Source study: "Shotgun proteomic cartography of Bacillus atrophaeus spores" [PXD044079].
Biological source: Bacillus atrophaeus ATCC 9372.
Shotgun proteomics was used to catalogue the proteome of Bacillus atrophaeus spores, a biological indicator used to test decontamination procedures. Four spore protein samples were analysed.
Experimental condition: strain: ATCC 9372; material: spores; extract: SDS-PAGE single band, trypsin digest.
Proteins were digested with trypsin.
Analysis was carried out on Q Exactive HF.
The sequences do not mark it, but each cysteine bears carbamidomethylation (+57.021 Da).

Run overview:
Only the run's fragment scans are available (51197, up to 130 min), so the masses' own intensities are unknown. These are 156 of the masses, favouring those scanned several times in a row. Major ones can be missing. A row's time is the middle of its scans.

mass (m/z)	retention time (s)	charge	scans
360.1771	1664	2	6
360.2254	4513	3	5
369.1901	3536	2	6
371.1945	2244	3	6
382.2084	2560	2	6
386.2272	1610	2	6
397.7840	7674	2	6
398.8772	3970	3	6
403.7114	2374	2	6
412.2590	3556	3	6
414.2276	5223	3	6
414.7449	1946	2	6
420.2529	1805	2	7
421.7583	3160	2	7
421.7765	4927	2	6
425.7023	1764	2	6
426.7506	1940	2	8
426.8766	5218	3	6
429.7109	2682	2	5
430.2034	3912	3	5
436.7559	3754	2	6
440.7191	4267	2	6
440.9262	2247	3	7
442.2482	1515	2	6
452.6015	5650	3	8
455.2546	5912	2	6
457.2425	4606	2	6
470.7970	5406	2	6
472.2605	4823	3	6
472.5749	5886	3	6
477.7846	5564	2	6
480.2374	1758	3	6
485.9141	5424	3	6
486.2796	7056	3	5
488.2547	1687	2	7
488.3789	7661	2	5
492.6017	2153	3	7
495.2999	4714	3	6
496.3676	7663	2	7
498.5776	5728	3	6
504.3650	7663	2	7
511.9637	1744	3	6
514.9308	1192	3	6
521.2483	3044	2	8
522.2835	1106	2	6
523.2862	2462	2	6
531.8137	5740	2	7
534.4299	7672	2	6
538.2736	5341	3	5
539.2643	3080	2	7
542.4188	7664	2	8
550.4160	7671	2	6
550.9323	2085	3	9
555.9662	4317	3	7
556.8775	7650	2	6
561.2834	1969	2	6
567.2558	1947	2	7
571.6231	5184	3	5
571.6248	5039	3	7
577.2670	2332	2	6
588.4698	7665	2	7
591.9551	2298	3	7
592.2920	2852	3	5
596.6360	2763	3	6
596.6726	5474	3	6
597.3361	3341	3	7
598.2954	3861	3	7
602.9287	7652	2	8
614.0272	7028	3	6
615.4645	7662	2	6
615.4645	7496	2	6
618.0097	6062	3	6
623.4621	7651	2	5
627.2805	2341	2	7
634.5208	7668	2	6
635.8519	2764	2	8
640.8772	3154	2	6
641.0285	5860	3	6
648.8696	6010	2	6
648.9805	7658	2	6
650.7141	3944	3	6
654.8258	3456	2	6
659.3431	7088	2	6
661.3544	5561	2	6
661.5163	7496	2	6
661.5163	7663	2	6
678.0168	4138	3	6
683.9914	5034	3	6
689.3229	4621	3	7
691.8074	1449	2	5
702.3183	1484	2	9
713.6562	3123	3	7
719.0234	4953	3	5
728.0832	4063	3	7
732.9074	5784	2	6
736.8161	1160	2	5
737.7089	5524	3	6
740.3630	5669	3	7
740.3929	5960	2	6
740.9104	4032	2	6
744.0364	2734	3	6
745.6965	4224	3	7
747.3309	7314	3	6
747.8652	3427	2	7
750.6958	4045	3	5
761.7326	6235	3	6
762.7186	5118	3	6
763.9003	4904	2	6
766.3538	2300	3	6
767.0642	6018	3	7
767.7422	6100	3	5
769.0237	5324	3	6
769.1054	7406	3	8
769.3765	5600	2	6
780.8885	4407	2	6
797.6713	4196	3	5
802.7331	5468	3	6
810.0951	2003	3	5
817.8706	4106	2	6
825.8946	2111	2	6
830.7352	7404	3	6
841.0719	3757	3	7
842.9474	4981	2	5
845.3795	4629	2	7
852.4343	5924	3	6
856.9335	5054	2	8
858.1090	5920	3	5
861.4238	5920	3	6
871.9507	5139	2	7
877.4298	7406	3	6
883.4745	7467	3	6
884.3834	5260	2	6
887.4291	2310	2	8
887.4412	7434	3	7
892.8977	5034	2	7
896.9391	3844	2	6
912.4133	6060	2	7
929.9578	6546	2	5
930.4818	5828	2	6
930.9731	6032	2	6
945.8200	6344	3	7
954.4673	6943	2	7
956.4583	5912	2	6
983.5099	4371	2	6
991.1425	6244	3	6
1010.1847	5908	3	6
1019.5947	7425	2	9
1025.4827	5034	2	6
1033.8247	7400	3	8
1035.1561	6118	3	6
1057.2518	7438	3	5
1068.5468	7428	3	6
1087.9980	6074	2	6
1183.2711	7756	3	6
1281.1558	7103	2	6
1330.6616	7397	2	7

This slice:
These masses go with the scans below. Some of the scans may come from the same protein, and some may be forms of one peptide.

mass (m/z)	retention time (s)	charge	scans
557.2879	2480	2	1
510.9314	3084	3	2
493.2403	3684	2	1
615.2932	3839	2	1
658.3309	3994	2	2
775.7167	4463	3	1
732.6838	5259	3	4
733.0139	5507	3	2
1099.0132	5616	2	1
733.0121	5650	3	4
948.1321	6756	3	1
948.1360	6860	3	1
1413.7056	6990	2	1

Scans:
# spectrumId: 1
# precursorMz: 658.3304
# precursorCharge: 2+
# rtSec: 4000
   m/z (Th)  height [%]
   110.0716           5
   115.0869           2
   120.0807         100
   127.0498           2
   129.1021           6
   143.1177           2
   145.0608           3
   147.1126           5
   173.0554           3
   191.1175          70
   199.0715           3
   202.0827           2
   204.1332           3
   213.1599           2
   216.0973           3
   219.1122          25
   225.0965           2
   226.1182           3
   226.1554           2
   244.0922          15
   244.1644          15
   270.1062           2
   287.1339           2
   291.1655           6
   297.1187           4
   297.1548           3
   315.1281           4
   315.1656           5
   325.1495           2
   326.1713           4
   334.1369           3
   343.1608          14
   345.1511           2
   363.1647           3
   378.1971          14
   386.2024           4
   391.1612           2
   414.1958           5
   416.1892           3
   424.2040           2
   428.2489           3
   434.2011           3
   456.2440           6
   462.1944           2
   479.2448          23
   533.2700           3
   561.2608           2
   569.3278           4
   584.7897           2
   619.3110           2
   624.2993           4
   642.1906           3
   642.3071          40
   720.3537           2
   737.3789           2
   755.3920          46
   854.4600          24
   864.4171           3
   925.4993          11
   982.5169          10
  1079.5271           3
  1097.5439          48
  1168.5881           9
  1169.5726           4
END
Leading candidate: FAN(deam)GAVIYTSSGK
ID confidence: 99%
Other candidates: nothing close
Protein: Malonate-semialdehyde dehydrogenase (iolA, A0ABN3Z6U2)
Interpreted peaks: 120.0807: imm F, 127.0498: SG-H2O internal, 129.1021: y1-H2O, 145.0608: SG internal, 147.1126: y1, 173.0554: N(deam)G internal, 191.1175: a2, 204.1332: y2, 213.1599: VI internal, 219.1122: b2, 244.0922: AN(deam)G internal, 291.1655: y3, 315.1281: AN(deam)GA internal, 334.1369: b3, 343.1608: N(deam)GAV internal, 363.1647: a4, 378.1971: y4, 391.1612: b4, 434.2011: a5, 462.1944: b5, 479.2448: y5, 533.2700: a6, 561.2608: b6, 584.7897: y12^2, 624.2993: y6-H2O, 642.3071: y6, 737.3789: y7-H2O, 755.3920: y7, 854.4600: y8, 925.4993: y9, 982.5169: y10, 1079.5271: y11-H2O, 1097.5439: y11, 1168.5881: y12

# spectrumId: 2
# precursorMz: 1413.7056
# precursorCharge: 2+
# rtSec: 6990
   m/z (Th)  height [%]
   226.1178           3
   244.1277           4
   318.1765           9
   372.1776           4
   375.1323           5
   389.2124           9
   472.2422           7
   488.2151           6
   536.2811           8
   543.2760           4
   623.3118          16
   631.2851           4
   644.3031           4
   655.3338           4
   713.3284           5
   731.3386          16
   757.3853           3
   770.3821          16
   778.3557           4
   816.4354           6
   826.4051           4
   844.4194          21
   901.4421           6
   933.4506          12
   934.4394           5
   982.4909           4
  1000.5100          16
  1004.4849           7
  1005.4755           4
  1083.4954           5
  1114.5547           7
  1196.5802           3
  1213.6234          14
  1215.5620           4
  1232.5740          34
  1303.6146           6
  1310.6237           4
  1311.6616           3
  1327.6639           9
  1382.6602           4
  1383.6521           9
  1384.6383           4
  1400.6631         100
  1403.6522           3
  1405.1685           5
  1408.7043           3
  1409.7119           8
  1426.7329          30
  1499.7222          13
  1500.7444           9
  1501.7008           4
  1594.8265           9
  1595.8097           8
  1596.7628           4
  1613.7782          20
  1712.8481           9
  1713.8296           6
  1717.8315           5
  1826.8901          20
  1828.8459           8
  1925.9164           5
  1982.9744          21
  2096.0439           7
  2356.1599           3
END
Leading candidate: DKIDAGMIGVNVNVPAPMAYFSFAGNK
ID confidence: 99%
Other candidates: nothing close
Protein: Malonate-semialdehyde dehydrogenase (iolA, A0ABN3Z6U2)
Interpreted peaks: 226.1178: b2-H2O, 244.1277: b2, 318.1765: y3, 375.1323: DAGM internal, 389.2124: y4, 472.2422: b4, 536.2811: y5, 543.2760: b5, 623.3118: y6, 631.2851: PAPMAY internal, 655.3338: b13-H2O^2, 713.3284: b7-H2O, 731.3386: b7, 770.3821: y7, 826.4051: b8-H2O, 844.4194: b8, 901.4421: b9, 933.4506: y8, 982.4909: b10-H2O, 1000.5100: b10, 1004.4849: y9, 1114.5547: b11, 1213.6234: b12, 1215.5620: y11-NH3, 1232.5740: y11, 1303.6146: y12, 1310.6237: b13-NH3, 1327.6639: b13, 1382.6602: y13-H2O, 1383.6521: y13-NH3, 1400.6631: y13, 1405.1685: precursor-NH3^2, 1409.7119: b14-NH3, 1426.7329: b14, 1499.7222: y14, 1594.8265: b16, 1596.7628: y15-NH3, 1613.7782: y15, 1712.8481: y16, 1826.8901: y17, 1982.9744: y19, 2096.0439: y20

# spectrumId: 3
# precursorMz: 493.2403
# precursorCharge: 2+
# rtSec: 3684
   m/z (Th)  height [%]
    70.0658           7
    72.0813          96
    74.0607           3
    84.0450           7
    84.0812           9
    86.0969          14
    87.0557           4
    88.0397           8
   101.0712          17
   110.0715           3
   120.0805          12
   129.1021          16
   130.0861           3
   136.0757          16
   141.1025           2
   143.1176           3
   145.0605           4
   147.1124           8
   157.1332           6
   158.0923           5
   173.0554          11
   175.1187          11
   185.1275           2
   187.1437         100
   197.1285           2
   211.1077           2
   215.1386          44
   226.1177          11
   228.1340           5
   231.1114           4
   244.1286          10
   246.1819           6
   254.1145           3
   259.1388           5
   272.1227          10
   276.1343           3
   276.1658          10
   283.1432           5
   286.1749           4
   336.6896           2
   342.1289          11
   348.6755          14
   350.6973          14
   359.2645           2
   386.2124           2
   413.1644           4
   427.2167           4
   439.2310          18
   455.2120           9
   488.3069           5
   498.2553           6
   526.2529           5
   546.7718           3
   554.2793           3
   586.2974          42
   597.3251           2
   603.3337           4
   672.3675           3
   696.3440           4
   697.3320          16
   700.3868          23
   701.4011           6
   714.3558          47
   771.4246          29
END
Leading candidate: DGVQFYTR
ID confidence: 99%
Other candidates: nothing close
Protein: Malonate-semialdehyde dehydrogenase (iolA, A0ABN3Z6U2)
Interpreted peaks: 72.0813: imm V, 74.0607: imm T, 84.0450: imm Q-NH3, 88.0397: a1, 101.0712: imm Q, 120.0805: imm F, 136.0757: imm Y, 145.0605: a2, 158.0923: y1-NH3, 173.0554: b2, 175.1187: y1, 228.1340: VQ internal, 244.1286: a3, 254.1145: b3-H2O, 259.1388: y2-NH3, 272.1227: b3, 276.1343: QF internal, 276.1658: y2, 348.6755: y5-H2O^2, 427.2167: y7-NH3^2, 439.2310: y3, 586.2974: y4, 696.3440: y5-H2O, 697.3320: y5-NH3, 714.3558: y5
Likely co-fragmented peptide: TLAPDEIVK (2+, m/z 493.28): 147.1124: y1, 215.1386: b2, 246.1819: y2, 286.1749: b3, 359.2645: y3, 488.3069: y4, 498.2553: b5, 603.3337: y5, 700.3868: y6, 771.4246: y7

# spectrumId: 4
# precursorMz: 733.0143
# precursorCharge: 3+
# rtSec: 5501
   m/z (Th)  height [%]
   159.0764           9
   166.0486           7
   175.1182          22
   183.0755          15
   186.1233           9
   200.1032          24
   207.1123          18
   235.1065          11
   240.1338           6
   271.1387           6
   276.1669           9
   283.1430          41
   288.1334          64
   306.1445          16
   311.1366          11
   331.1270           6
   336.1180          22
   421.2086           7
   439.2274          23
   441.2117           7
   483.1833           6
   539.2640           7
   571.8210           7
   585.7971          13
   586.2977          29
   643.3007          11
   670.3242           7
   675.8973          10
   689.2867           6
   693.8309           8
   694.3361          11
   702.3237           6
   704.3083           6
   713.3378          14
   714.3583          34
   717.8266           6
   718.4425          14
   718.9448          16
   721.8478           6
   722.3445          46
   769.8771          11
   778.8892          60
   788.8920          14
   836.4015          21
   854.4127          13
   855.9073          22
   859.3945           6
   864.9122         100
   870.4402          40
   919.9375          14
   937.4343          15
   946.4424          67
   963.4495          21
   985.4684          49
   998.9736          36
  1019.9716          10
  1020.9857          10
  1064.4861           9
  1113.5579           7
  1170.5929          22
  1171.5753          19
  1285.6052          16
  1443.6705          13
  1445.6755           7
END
Relative to scan 3, the neutral mass is about 1211.56 Da heavier. Recurring here: that scan's y1, y2, y3, y4 and y5.
Leading candidate: ASFYGDLGTN(deam)GKDGVQFYTR
ID confidence: 99%
Other candidates: nothing close
Protein: Malonate-semialdehyde dehydrogenase (iolA, A0ABN3Z6U2)
Interpreted peaks: 159.0764: b2, 175.1182: y1, 186.1233: GK internal, 207.1123: SF-CO internal, 235.1065: SF internal, 276.1669: y2, 283.1430: FY-CO internal, 288.1334: b3-H2O, 306.1445: b3, 311.1366: FY internal, 336.1180: YGD internal, 439.2274: y3, 483.1833: FYGD internal, 585.7971: y10^2, 586.2977: y4, 643.3007: y11^2, 693.8309: y12^2, 694.3361: y12^2+i, 713.3378: y13-H2O^2, 714.3583: y5, 722.3445: y13^2, 769.8771: y14-H2O^2, 778.8892: y14^2, 836.4015: y15^2, 855.9073: y16-H2O^2, 864.9122: y16^2, 870.4402: y7, 937.4343: y17-H2O^2, 946.4424: y17^2, 985.4684: y8, 1019.9716: y18^2, 1113.5579: y9, 1170.5929: y10, 1285.6052: y11, 1443.6705: y13

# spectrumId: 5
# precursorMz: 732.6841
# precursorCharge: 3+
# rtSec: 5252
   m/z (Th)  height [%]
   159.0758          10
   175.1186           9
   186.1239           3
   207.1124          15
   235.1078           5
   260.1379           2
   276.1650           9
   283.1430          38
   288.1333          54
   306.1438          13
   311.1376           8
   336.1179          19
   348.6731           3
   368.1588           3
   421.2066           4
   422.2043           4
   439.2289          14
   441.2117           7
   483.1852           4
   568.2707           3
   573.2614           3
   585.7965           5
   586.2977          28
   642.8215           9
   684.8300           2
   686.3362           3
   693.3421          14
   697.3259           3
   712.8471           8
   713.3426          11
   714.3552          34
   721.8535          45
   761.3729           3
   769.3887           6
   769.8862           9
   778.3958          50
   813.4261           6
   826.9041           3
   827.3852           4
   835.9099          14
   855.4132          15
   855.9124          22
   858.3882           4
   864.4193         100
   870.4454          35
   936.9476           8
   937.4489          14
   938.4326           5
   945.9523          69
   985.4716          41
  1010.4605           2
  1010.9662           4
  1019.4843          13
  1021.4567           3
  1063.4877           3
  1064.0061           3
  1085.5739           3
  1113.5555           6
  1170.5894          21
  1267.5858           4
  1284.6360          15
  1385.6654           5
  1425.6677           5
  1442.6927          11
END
Compared with scan 4, the neutral mass is about 0.99 Da lighter. The peaks in common include that scan's y2, y3, y4, y5, y7, y8, y10 and y10^2. Shifted by that mass, divided by the ion's charge: scan 4's y11 to 1284.6360, y12^2 to 693.3421, y13 to 1442.6927, y13^2 to 721.8535, y14^2 to 778.3958.
Leading candidate: ASFYGDLGTNGKDGVQFYTR
ID confidence: 99%
Other candidates: nothing close
Protein: Malonate-semialdehyde dehydrogenase (iolA, A0ABN3Z6U2)
Interpreted peaks: 159.0758: b2, 175.1186: y1, 186.1239: GK internal, 207.1124: SF-CO internal, 235.1078: SF internal, 276.1650: y2, 283.1430: FY-CO internal, 288.1333: b3-H2O, 306.1438: b3, 311.1376: FY internal, 336.1179: YGD internal, 348.6731: y5-H2O^2, 368.1588: FYG internal, 422.2043: y3-NH3, 439.2289: y3, 483.1852: FYGD internal, 585.7965: y10^2, 586.2977: y4, 642.8215: y11^2, 684.8300: y12-NH3^2, 693.3421: y12^2, 697.3259: y5-NH3, 712.8471: y13-H2O^2, 713.3426: y13-NH3^2, 714.3552: y5, 721.8535: y13^2, 769.3887: y14-H2O^2, 769.8862: y14-NH3^2, 778.3958: y14^2, 813.4261: y6, 826.9041: y15-H2O^2, 835.9099: y15^2, 855.4132: y16-H2O^2, 855.9124: y16-NH3^2, 864.4193: y16^2, 870.4454: y7, 936.9476: y17-H2O^2, 937.4489: y17-H2O^2+i, 945.9523: y17^2, 985.4716: y8, 1010.9662: y18-NH3^2, 1019.4843: y18^2, 1170.5894: y10, 1284.6360: y11, 1385.6654: y12, 1425.6677: y13-NH3, 1442.6927: y13

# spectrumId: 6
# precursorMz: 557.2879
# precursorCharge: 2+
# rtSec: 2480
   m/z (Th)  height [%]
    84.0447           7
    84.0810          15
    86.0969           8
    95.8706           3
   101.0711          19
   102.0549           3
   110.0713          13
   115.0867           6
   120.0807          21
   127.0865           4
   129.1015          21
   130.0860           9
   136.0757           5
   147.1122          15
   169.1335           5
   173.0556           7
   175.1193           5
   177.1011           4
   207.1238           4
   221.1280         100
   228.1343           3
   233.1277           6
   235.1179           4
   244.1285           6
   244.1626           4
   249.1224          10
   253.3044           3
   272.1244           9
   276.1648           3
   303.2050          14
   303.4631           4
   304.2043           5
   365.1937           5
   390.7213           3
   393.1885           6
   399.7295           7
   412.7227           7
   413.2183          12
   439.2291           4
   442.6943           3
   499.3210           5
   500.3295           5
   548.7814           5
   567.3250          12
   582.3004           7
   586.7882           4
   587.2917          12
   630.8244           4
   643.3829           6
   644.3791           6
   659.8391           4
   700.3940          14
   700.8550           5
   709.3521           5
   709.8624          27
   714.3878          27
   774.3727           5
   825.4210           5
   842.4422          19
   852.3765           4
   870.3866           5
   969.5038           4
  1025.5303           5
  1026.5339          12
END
Compared with scan 3, this peptide measures about 128.10 Da heavier. Recurring here: that scan's b2 and b3. Moved by the same mass: scan 3's y3 to 567.3250 (y4 here), y4 to 714.3878 (y5 here), y5 to 842.4422 (y6 here).
Leading candidate: DGVQFYTRK
ID confidence: 99%
Other candidates: nothing close
Protein: Malonate-semialdehyde dehydrogenase (iolA, A0ABN3Z6U2)
Interpreted peaks: 84.0447: imm Q-NH3, 84.0810: imm K-NH3, 101.0711: imm Q, 120.0807: imm F, 129.1015: y1-H2O, 130.0860: y1-NH3, 136.0757: imm Y, 147.1122: y1, 173.0556: b2, 244.1285: a3, 272.1244: b3, 412.7227: y6-H2O^2, 413.2183: y6-NH3^2, 548.7814: precursor-NH3^2, 567.3250: y4, 714.3878: y5, 825.4210: y6-NH3, 842.4422: y6

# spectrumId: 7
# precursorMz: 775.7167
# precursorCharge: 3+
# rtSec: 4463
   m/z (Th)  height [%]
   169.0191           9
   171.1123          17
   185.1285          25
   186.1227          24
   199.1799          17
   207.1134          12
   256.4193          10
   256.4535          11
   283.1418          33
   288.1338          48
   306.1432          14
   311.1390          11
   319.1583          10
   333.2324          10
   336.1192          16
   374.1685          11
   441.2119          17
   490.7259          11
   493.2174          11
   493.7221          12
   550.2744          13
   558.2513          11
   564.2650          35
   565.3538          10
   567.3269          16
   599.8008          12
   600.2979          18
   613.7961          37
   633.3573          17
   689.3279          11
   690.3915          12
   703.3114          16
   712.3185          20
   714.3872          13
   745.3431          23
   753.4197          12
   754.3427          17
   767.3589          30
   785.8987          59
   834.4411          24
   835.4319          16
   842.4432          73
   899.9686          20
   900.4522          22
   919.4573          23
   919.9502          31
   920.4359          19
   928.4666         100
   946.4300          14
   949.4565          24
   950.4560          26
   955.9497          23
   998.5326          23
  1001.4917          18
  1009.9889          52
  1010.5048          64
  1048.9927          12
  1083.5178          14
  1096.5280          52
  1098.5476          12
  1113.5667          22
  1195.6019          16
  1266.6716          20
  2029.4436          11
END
Leading candidate: ASFYGDLGTNGKDGVQFYTRK with an M+1 precursor
ID confidence: 99%
Other candidates: nothing close
Protein: Malonate-semialdehyde dehydrogenase (iolA, A0ABN3Z6U2)
Interpreted peaks: 171.1123: LG internal, 186.1227: GK internal, 283.1418: FY-CO internal, 288.1338: b3-H2O, 306.1432: b3, 311.1390: FY internal, 336.1192: YGD internal, 567.3269: y4, 714.3872: y5, 754.3427: b7, 785.8987: y14^2, 842.4432: y6, 899.9686: y16^2, 919.4573: y17-H2O^2, 919.9502: y17-NH3^2, 928.4666: y17^2, 998.5326: y8, 1001.4917: y18-NH3^2, 1009.9889: y18^2, 1083.5178: y19^2, 1096.5280: y9-NH3, 1113.5667: y9

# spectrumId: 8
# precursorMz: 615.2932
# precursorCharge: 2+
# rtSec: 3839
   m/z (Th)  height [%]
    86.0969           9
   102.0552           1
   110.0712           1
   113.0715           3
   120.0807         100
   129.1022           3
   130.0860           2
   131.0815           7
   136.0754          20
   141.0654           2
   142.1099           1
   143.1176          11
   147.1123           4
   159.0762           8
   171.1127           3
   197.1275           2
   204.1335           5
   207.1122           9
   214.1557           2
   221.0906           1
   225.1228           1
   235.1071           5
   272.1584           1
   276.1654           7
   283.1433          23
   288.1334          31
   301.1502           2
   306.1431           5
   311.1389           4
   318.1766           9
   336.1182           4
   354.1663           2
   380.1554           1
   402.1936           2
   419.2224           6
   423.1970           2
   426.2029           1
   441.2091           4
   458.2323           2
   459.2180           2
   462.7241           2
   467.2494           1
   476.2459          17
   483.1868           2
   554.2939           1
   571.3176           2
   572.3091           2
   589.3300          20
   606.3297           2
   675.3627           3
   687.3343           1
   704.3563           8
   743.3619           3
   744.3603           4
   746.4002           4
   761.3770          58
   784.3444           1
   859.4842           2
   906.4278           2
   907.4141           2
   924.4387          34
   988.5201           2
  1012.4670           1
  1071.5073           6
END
Relative to scan 5, this peptide measures about 966.46 Da lighter. Shared peaks include that scan's b2 and b3. Shifted by that mass, divided by the ion's charge: scan 5's y10 to 204.1335 (y2 here), y11 to 318.1766 (y3 here), y13 to 476.2459 (y5 here), y17^2 to 462.7241 (y9^2 here).
Leading candidate: ASFYGDLGTNGK
ID confidence: 99%
Other candidates: nothing close
Protein: Malonate-semialdehyde dehydrogenase (iolA, A0ABN3Z6U2)
Interpreted peaks: 86.0969: imm L/I, 120.0807: imm F, 129.1022: y1-H2O, 130.0860: y1-NH3, 131.0815: a2, 136.0754: imm Y, 141.0654: b2-H2O, 143.1176: LG-CO internal, 147.1123: y1, 159.0762: b2, 171.1127: LG internal, 204.1335: y2, 207.1122: SF-CO internal, 221.0906: YG internal, 235.1071: SF internal, 272.1584: LGT internal, 283.1433: FY-CO internal, 288.1334: b3-H2O, 301.1502: y3-NH3, 306.1431: b3, 311.1389: FY internal, 318.1766: y3, 336.1182: YGD internal, 402.1936: y4-NH3, 419.2224: y4, 458.2323: y5-H2O, 459.2180: y5-NH3, 462.7241: y9^2, 476.2459: y5, 483.1868: FYGD internal, 571.3176: y6-H2O, 589.3300: y6, 687.3343: y7-NH3, 704.3563: y7, 743.3619: y8-H2O, 761.3770: y8, 906.4278: y9-H2O, 907.4141: y9-NH3, 924.4387: y9, 1071.5073: y10

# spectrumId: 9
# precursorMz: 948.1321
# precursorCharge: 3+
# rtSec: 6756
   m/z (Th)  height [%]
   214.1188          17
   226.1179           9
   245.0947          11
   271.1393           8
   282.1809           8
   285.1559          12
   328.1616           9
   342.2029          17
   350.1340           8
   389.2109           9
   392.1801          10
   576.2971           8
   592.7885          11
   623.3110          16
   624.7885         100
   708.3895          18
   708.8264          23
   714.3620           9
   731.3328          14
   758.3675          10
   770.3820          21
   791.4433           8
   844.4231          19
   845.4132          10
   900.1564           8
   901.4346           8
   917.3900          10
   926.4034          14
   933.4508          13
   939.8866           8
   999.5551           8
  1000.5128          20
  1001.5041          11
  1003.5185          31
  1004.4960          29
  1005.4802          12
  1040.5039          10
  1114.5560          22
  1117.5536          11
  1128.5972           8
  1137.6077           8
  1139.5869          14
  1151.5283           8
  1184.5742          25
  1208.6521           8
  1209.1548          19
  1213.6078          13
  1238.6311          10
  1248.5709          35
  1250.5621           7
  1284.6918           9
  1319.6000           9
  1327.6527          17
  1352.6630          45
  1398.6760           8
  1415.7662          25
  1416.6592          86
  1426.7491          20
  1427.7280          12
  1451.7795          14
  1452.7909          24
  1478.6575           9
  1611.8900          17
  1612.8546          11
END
Relative to scan 2, this peptide measures about 15.98 Da heavier. The peaks in common include scan 2's b12, b13, b14, y4, y6, y7, y8 and y9. Shifted by that mass: scan 2's y11 to 1248.5709, y12 to 1319.6000, y13 to 1416.6592.
Leading candidate: DKIDAGMIGVNVNVPAPM(ox)AYFSFAGNK
ID confidence: 99%
Other candidates: nothing close
Protein: Malonate-semialdehyde dehydrogenase (iolA, A0ABN3Z6U2)
Interpreted peaks: 214.1188: VN internal, 226.1179: b2-H2O, 245.0947: PM(ox) internal, 271.1393: GVN internal, 328.1616: NVN internal, 389.2109: y4, 592.7885: y11-CH4SO^2, 623.3110: y6, 624.7885: y11^2, 708.8264: y13^2, 731.3328: b7, 758.3675: y14^2, 770.3820: y7, 844.4231: b8, 901.4346: b9, 933.4508: y8, 1000.5128: b10, 1004.4960: y9, 1114.5560: b11, 1151.5283: y10, 1184.5742: y11-CH4SO, 1213.6078: b12, 1248.5709: y11, 1319.6000: y12, 1327.6527: b13, 1352.6630: y13-CH4SO, 1398.6760: y13-H2O, 1416.6592: y13, 1426.7491: b14

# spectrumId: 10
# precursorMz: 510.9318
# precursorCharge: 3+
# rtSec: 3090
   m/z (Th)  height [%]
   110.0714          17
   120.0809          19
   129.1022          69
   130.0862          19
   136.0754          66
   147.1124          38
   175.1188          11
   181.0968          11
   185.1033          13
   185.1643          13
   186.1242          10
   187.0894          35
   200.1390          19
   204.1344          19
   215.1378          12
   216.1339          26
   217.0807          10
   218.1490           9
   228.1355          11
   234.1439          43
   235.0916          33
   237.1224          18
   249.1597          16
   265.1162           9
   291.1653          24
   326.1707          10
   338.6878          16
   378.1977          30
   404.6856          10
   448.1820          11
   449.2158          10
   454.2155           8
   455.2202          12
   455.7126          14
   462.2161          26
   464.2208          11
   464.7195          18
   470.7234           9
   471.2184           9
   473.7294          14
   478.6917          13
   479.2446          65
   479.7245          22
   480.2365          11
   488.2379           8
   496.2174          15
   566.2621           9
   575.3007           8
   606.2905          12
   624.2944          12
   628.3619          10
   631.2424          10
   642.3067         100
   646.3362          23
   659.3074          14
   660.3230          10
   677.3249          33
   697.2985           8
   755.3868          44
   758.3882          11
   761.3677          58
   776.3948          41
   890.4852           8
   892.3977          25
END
Relative to scan 1, this peptide measures about 215.13 Da heavier. The peaks in common include that scan's y1, y2, y3, y4, y5, y6 and y7. Shifted by that mass: that scan's b4 to 606.2905 (b6 here), b5 to 677.3249 (b7 here), b6 to 776.3948 (b8 here).
Leading candidate: SKFAN(deam)GAVIYTSSGK
ID confidence: 95%
Other candidates: nothing close
Protein: Malonate-semialdehyde dehydrogenase (iolA, A0ABN3Z6U2)
Interpreted peaks: 120.0809: imm F, 129.1022: y1-H2O, 130.0862: y1-NH3, 136.0754: imm Y, 147.1124: y1, 186.1242: y2-H2O, 204.1344: y2, 216.1339: b2, 228.1355: GAV internal, 237.1224: YT-CO internal, 265.1162: YT internal, 291.1653: y3, 378.1977: y4, 462.2161: y5-NH3, 479.2446: y5, 606.2905: b6, 624.2944: y6-H2O, 642.3067: y6, 659.3074: b7-H2O, 677.3249: b7, 755.3868: y7, 758.3882: b8-H2O, 776.3948: b8

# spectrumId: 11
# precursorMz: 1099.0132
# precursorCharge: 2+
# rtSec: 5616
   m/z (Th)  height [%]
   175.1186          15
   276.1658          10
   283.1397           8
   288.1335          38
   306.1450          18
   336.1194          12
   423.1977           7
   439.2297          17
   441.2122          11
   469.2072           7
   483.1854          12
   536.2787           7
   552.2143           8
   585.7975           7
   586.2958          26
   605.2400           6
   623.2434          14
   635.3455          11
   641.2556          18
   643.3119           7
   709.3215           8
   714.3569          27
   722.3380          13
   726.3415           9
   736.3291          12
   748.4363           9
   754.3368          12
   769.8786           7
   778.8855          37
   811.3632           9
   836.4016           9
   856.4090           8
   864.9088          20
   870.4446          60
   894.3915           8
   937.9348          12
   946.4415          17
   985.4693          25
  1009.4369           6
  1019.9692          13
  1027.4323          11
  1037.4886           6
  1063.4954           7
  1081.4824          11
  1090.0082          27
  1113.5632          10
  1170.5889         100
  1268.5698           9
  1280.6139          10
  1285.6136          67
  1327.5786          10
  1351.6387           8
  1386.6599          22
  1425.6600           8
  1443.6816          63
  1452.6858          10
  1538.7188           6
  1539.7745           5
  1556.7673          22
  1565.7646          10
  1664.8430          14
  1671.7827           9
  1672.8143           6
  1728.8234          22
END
Same neutral mass as scan 4, at another charge, but 2 min later. Recurring here: scan 4's y11^2, y13, y13^2, y14^2, y15^2, y16^2, y17^2 and y18^2.
Leading candidate: ASFYGDLGTN(deam)GKDGVQFYTR
ID confidence: 99%
Other candidates: nothing close
Protein: Malonate-semialdehyde dehydrogenase (iolA, A0ABN3Z6U2)
Interpreted peaks: 175.1186: y1, 276.1658: y2, 288.1335: b3-H2O, 306.1450: b3, 336.1194: YGD internal, 439.2297: y3, 441.2122: a4, 469.2072: b4, 483.1854: FYGD internal, 585.7975: y10^2, 586.2958: y4, 623.2434: b6-H2O, 641.2556: b6, 643.3119: y11^2, 714.3569: y5, 722.3380: y13^2, 726.3415: a7, 736.3291: b7-H2O, 754.3368: b7, 769.8786: y14-H2O^2, 778.8855: y14^2, 811.3632: b8, 836.4016: y15^2, 864.9088: y16^2, 870.4446: y7, 894.3915: b9-H2O, 937.9348: y17-NH3^2, 946.4415: y17^2, 985.4693: y8, 1019.9692: y18^2, 1027.4323: b10, 1063.4954: y19^2, 1090.0082: precursor-H2O^2, 1113.5632: y9, 1170.5889: y10, 1285.6136: y11, 1327.5786: b13, 1386.6599: y12, 1425.6600: y13-H2O, 1443.6816: y13, 1556.7673: y14, 1671.7827: y15, 1728.8234: y16

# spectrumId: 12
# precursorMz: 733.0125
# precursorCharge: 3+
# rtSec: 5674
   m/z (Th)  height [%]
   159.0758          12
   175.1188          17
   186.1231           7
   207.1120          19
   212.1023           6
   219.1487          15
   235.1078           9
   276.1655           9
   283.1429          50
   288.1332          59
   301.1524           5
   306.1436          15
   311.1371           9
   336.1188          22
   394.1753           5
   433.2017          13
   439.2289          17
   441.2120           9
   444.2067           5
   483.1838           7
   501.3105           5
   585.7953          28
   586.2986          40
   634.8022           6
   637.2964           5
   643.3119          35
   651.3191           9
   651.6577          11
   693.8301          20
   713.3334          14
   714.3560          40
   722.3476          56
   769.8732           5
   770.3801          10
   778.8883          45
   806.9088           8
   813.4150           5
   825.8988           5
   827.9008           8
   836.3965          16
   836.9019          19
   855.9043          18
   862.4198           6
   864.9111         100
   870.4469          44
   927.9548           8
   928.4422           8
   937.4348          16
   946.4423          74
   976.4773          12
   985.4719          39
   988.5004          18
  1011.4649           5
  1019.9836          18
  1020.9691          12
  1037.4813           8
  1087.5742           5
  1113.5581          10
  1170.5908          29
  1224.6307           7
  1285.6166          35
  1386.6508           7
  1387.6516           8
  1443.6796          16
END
Same neutral mass as scan 11, at another charge. Shared peaks include scan 11's y12, y13, y13^2, y14^2, y15^2, y16^2, y17^2 and y18^2.
Leading candidate: ASFYGDLGTN(deam)GKDGVQFYTR
ID confidence: 99%
Other candidates: nothing close
Protein: Malonate-semialdehyde dehydrogenase (iolA, A0ABN3Z6U2)
Interpreted peaks: 159.0758: b2, 175.1188: y1, 186.1231: GK internal, 207.1120: SF-CO internal, 235.1078: SF internal, 276.1655: y2, 283.1429: FY-CO internal, 288.1332: b3-H2O, 301.1524: N(deam)GK internal, 306.1436: b3, 311.1371: FY internal, 336.1188: YGD internal, 439.2289: y3, 483.1838: FYGD internal, 585.7953: y10^2, 586.2986: y4, 634.8022: y11-NH3^2, 643.3119: y11^2, 693.8301: y12^2, 713.3334: y13-H2O^2, 714.3560: y5, 722.3476: y13^2, 769.8732: y14-H2O^2, 770.3801: y14-NH3^2, 778.8883: y14^2, 813.4150: y6, 836.3965: y15^2, 836.9019: y15^2+i, 855.9043: y16-H2O^2, 864.9111: y16^2, 870.4469: y7, 937.4348: y17-H2O^2, 946.4423: y17^2, 985.4719: y8, 1011.4649: y18-NH3^2, 1019.9836: y18^2, 1113.5581: y9, 1170.5908: y10, 1285.6166: y11, 1386.6508: y12, 1387.6516: y12+i, 1443.6796: y13

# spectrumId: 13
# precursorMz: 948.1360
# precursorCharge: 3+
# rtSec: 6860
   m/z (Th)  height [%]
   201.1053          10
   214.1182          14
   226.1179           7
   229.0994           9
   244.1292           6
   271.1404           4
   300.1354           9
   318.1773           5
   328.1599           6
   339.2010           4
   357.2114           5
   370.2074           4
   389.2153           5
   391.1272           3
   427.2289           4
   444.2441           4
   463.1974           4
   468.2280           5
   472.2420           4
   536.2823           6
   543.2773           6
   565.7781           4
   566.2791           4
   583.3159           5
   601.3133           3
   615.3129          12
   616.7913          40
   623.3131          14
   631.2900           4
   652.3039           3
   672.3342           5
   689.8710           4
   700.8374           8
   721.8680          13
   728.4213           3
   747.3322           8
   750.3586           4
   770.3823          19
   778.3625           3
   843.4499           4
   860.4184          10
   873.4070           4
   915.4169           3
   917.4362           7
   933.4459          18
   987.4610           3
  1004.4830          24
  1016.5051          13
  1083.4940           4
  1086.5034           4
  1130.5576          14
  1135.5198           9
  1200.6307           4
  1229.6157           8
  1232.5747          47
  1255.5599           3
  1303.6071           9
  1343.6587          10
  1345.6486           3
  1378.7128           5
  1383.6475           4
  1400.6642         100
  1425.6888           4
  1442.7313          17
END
Same precursor as scan 9, but 2 min later. A modification may sit on another residue here, which would move the fragments between the two sites. Recurring here: scan 9's y4, y6, y7, y8 and y9.
Leading candidate: DKIDAGM(ox)IGVNVNVPAPMAYFSFAGNK
ID confidence: 99%
Other candidates: nothing close
Protein: Malonate-semialdehyde dehydrogenase (iolA, A0ABN3Z6U2)
Interpreted peaks: 201.1053: PM-CO internal, 214.1182: VN internal, 226.1179: b2-H2O, 229.0994: PM internal, 244.1292: b2, 271.1404: GVN internal, 300.1354: APM internal, 318.1773: y3, 328.1599: NVN internal, 339.2010: b3-H2O, 357.2114: b3, 370.2074: GVNV internal, 389.2153: y4, 391.1272: DAGM(ox) internal, 427.2289: VNVN internal, 444.2441: a4, 463.1974: PMAY internal, 468.2280: PAPMA internal, 472.2420: b4, 536.2823: y5, 543.2773: b5, 565.7781: b11^2, 566.2791: b11^2+i, 615.3129: b12^2, 616.7913: y11^2, 623.3131: y6, 631.2900: PAPMAY internal, 652.3039: y12^2, 672.3342: b13^2, 700.8374: y13^2, 721.8680: b14^2, 747.3322: b7, 770.3823: y7, 860.4184: b8, 917.4362: b9, 933.4459: y8, 987.4610: y9-NH3, 1004.4830: y9, 1016.5051: b10, 1130.5576: b11, 1135.5198: y10, 1229.6157: b12, 1232.5747: y11, 1303.6071: y12, 1343.6587: b13, 1383.6475: y13-NH3, 1400.6642: y13, 1425.6888: b14-NH3, 1442.7313: b14

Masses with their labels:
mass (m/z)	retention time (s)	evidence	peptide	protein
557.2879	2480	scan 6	DGVQFYTRK	iolA
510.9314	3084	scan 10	SKFAN(deam)GAVIYTSSGK	iolA
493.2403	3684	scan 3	DGVQFYTR	iolA
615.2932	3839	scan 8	ASFYGDLGTNGK	iolA
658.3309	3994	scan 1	FAN(deam)GAVIYTSSGK	iolA
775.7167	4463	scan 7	ASFYGDLGTNGKDGVQFYTRK with an M+1 precursor	iolA
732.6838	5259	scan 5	ASFYGDLGTNGKDGVQFYTR	iolA
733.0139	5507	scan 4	ASFYGDLGTN(deam)GKDGVQFYTR	iolA
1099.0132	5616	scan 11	ASFYGDLGTN(deam)GKDGVQFYTR	iolA
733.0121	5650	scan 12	ASFYGDLGTN(deam)GKDGVQFYTR	iolA
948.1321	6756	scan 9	DKIDAGMIGVNVNVPAPM(ox)AYFSFAGNK	iolA
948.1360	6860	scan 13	DKIDAGM(ox)IGVNVNVPAPMAYFSFAGNK	iolA
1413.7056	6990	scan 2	DKIDAGMIGVNVNVPAPMAYFSFAGNK	iolA

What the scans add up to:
- Scans 1, 2, 3, 4, 5, 6, 7, 8, 9, 10, 11, 12 and 13: 8 peptides of Malonate-semialdehyde dehydrogenase (iolA, A0ABN3Z6U2). These scans cover residues 408-422 and 429-476 of its 484 residues.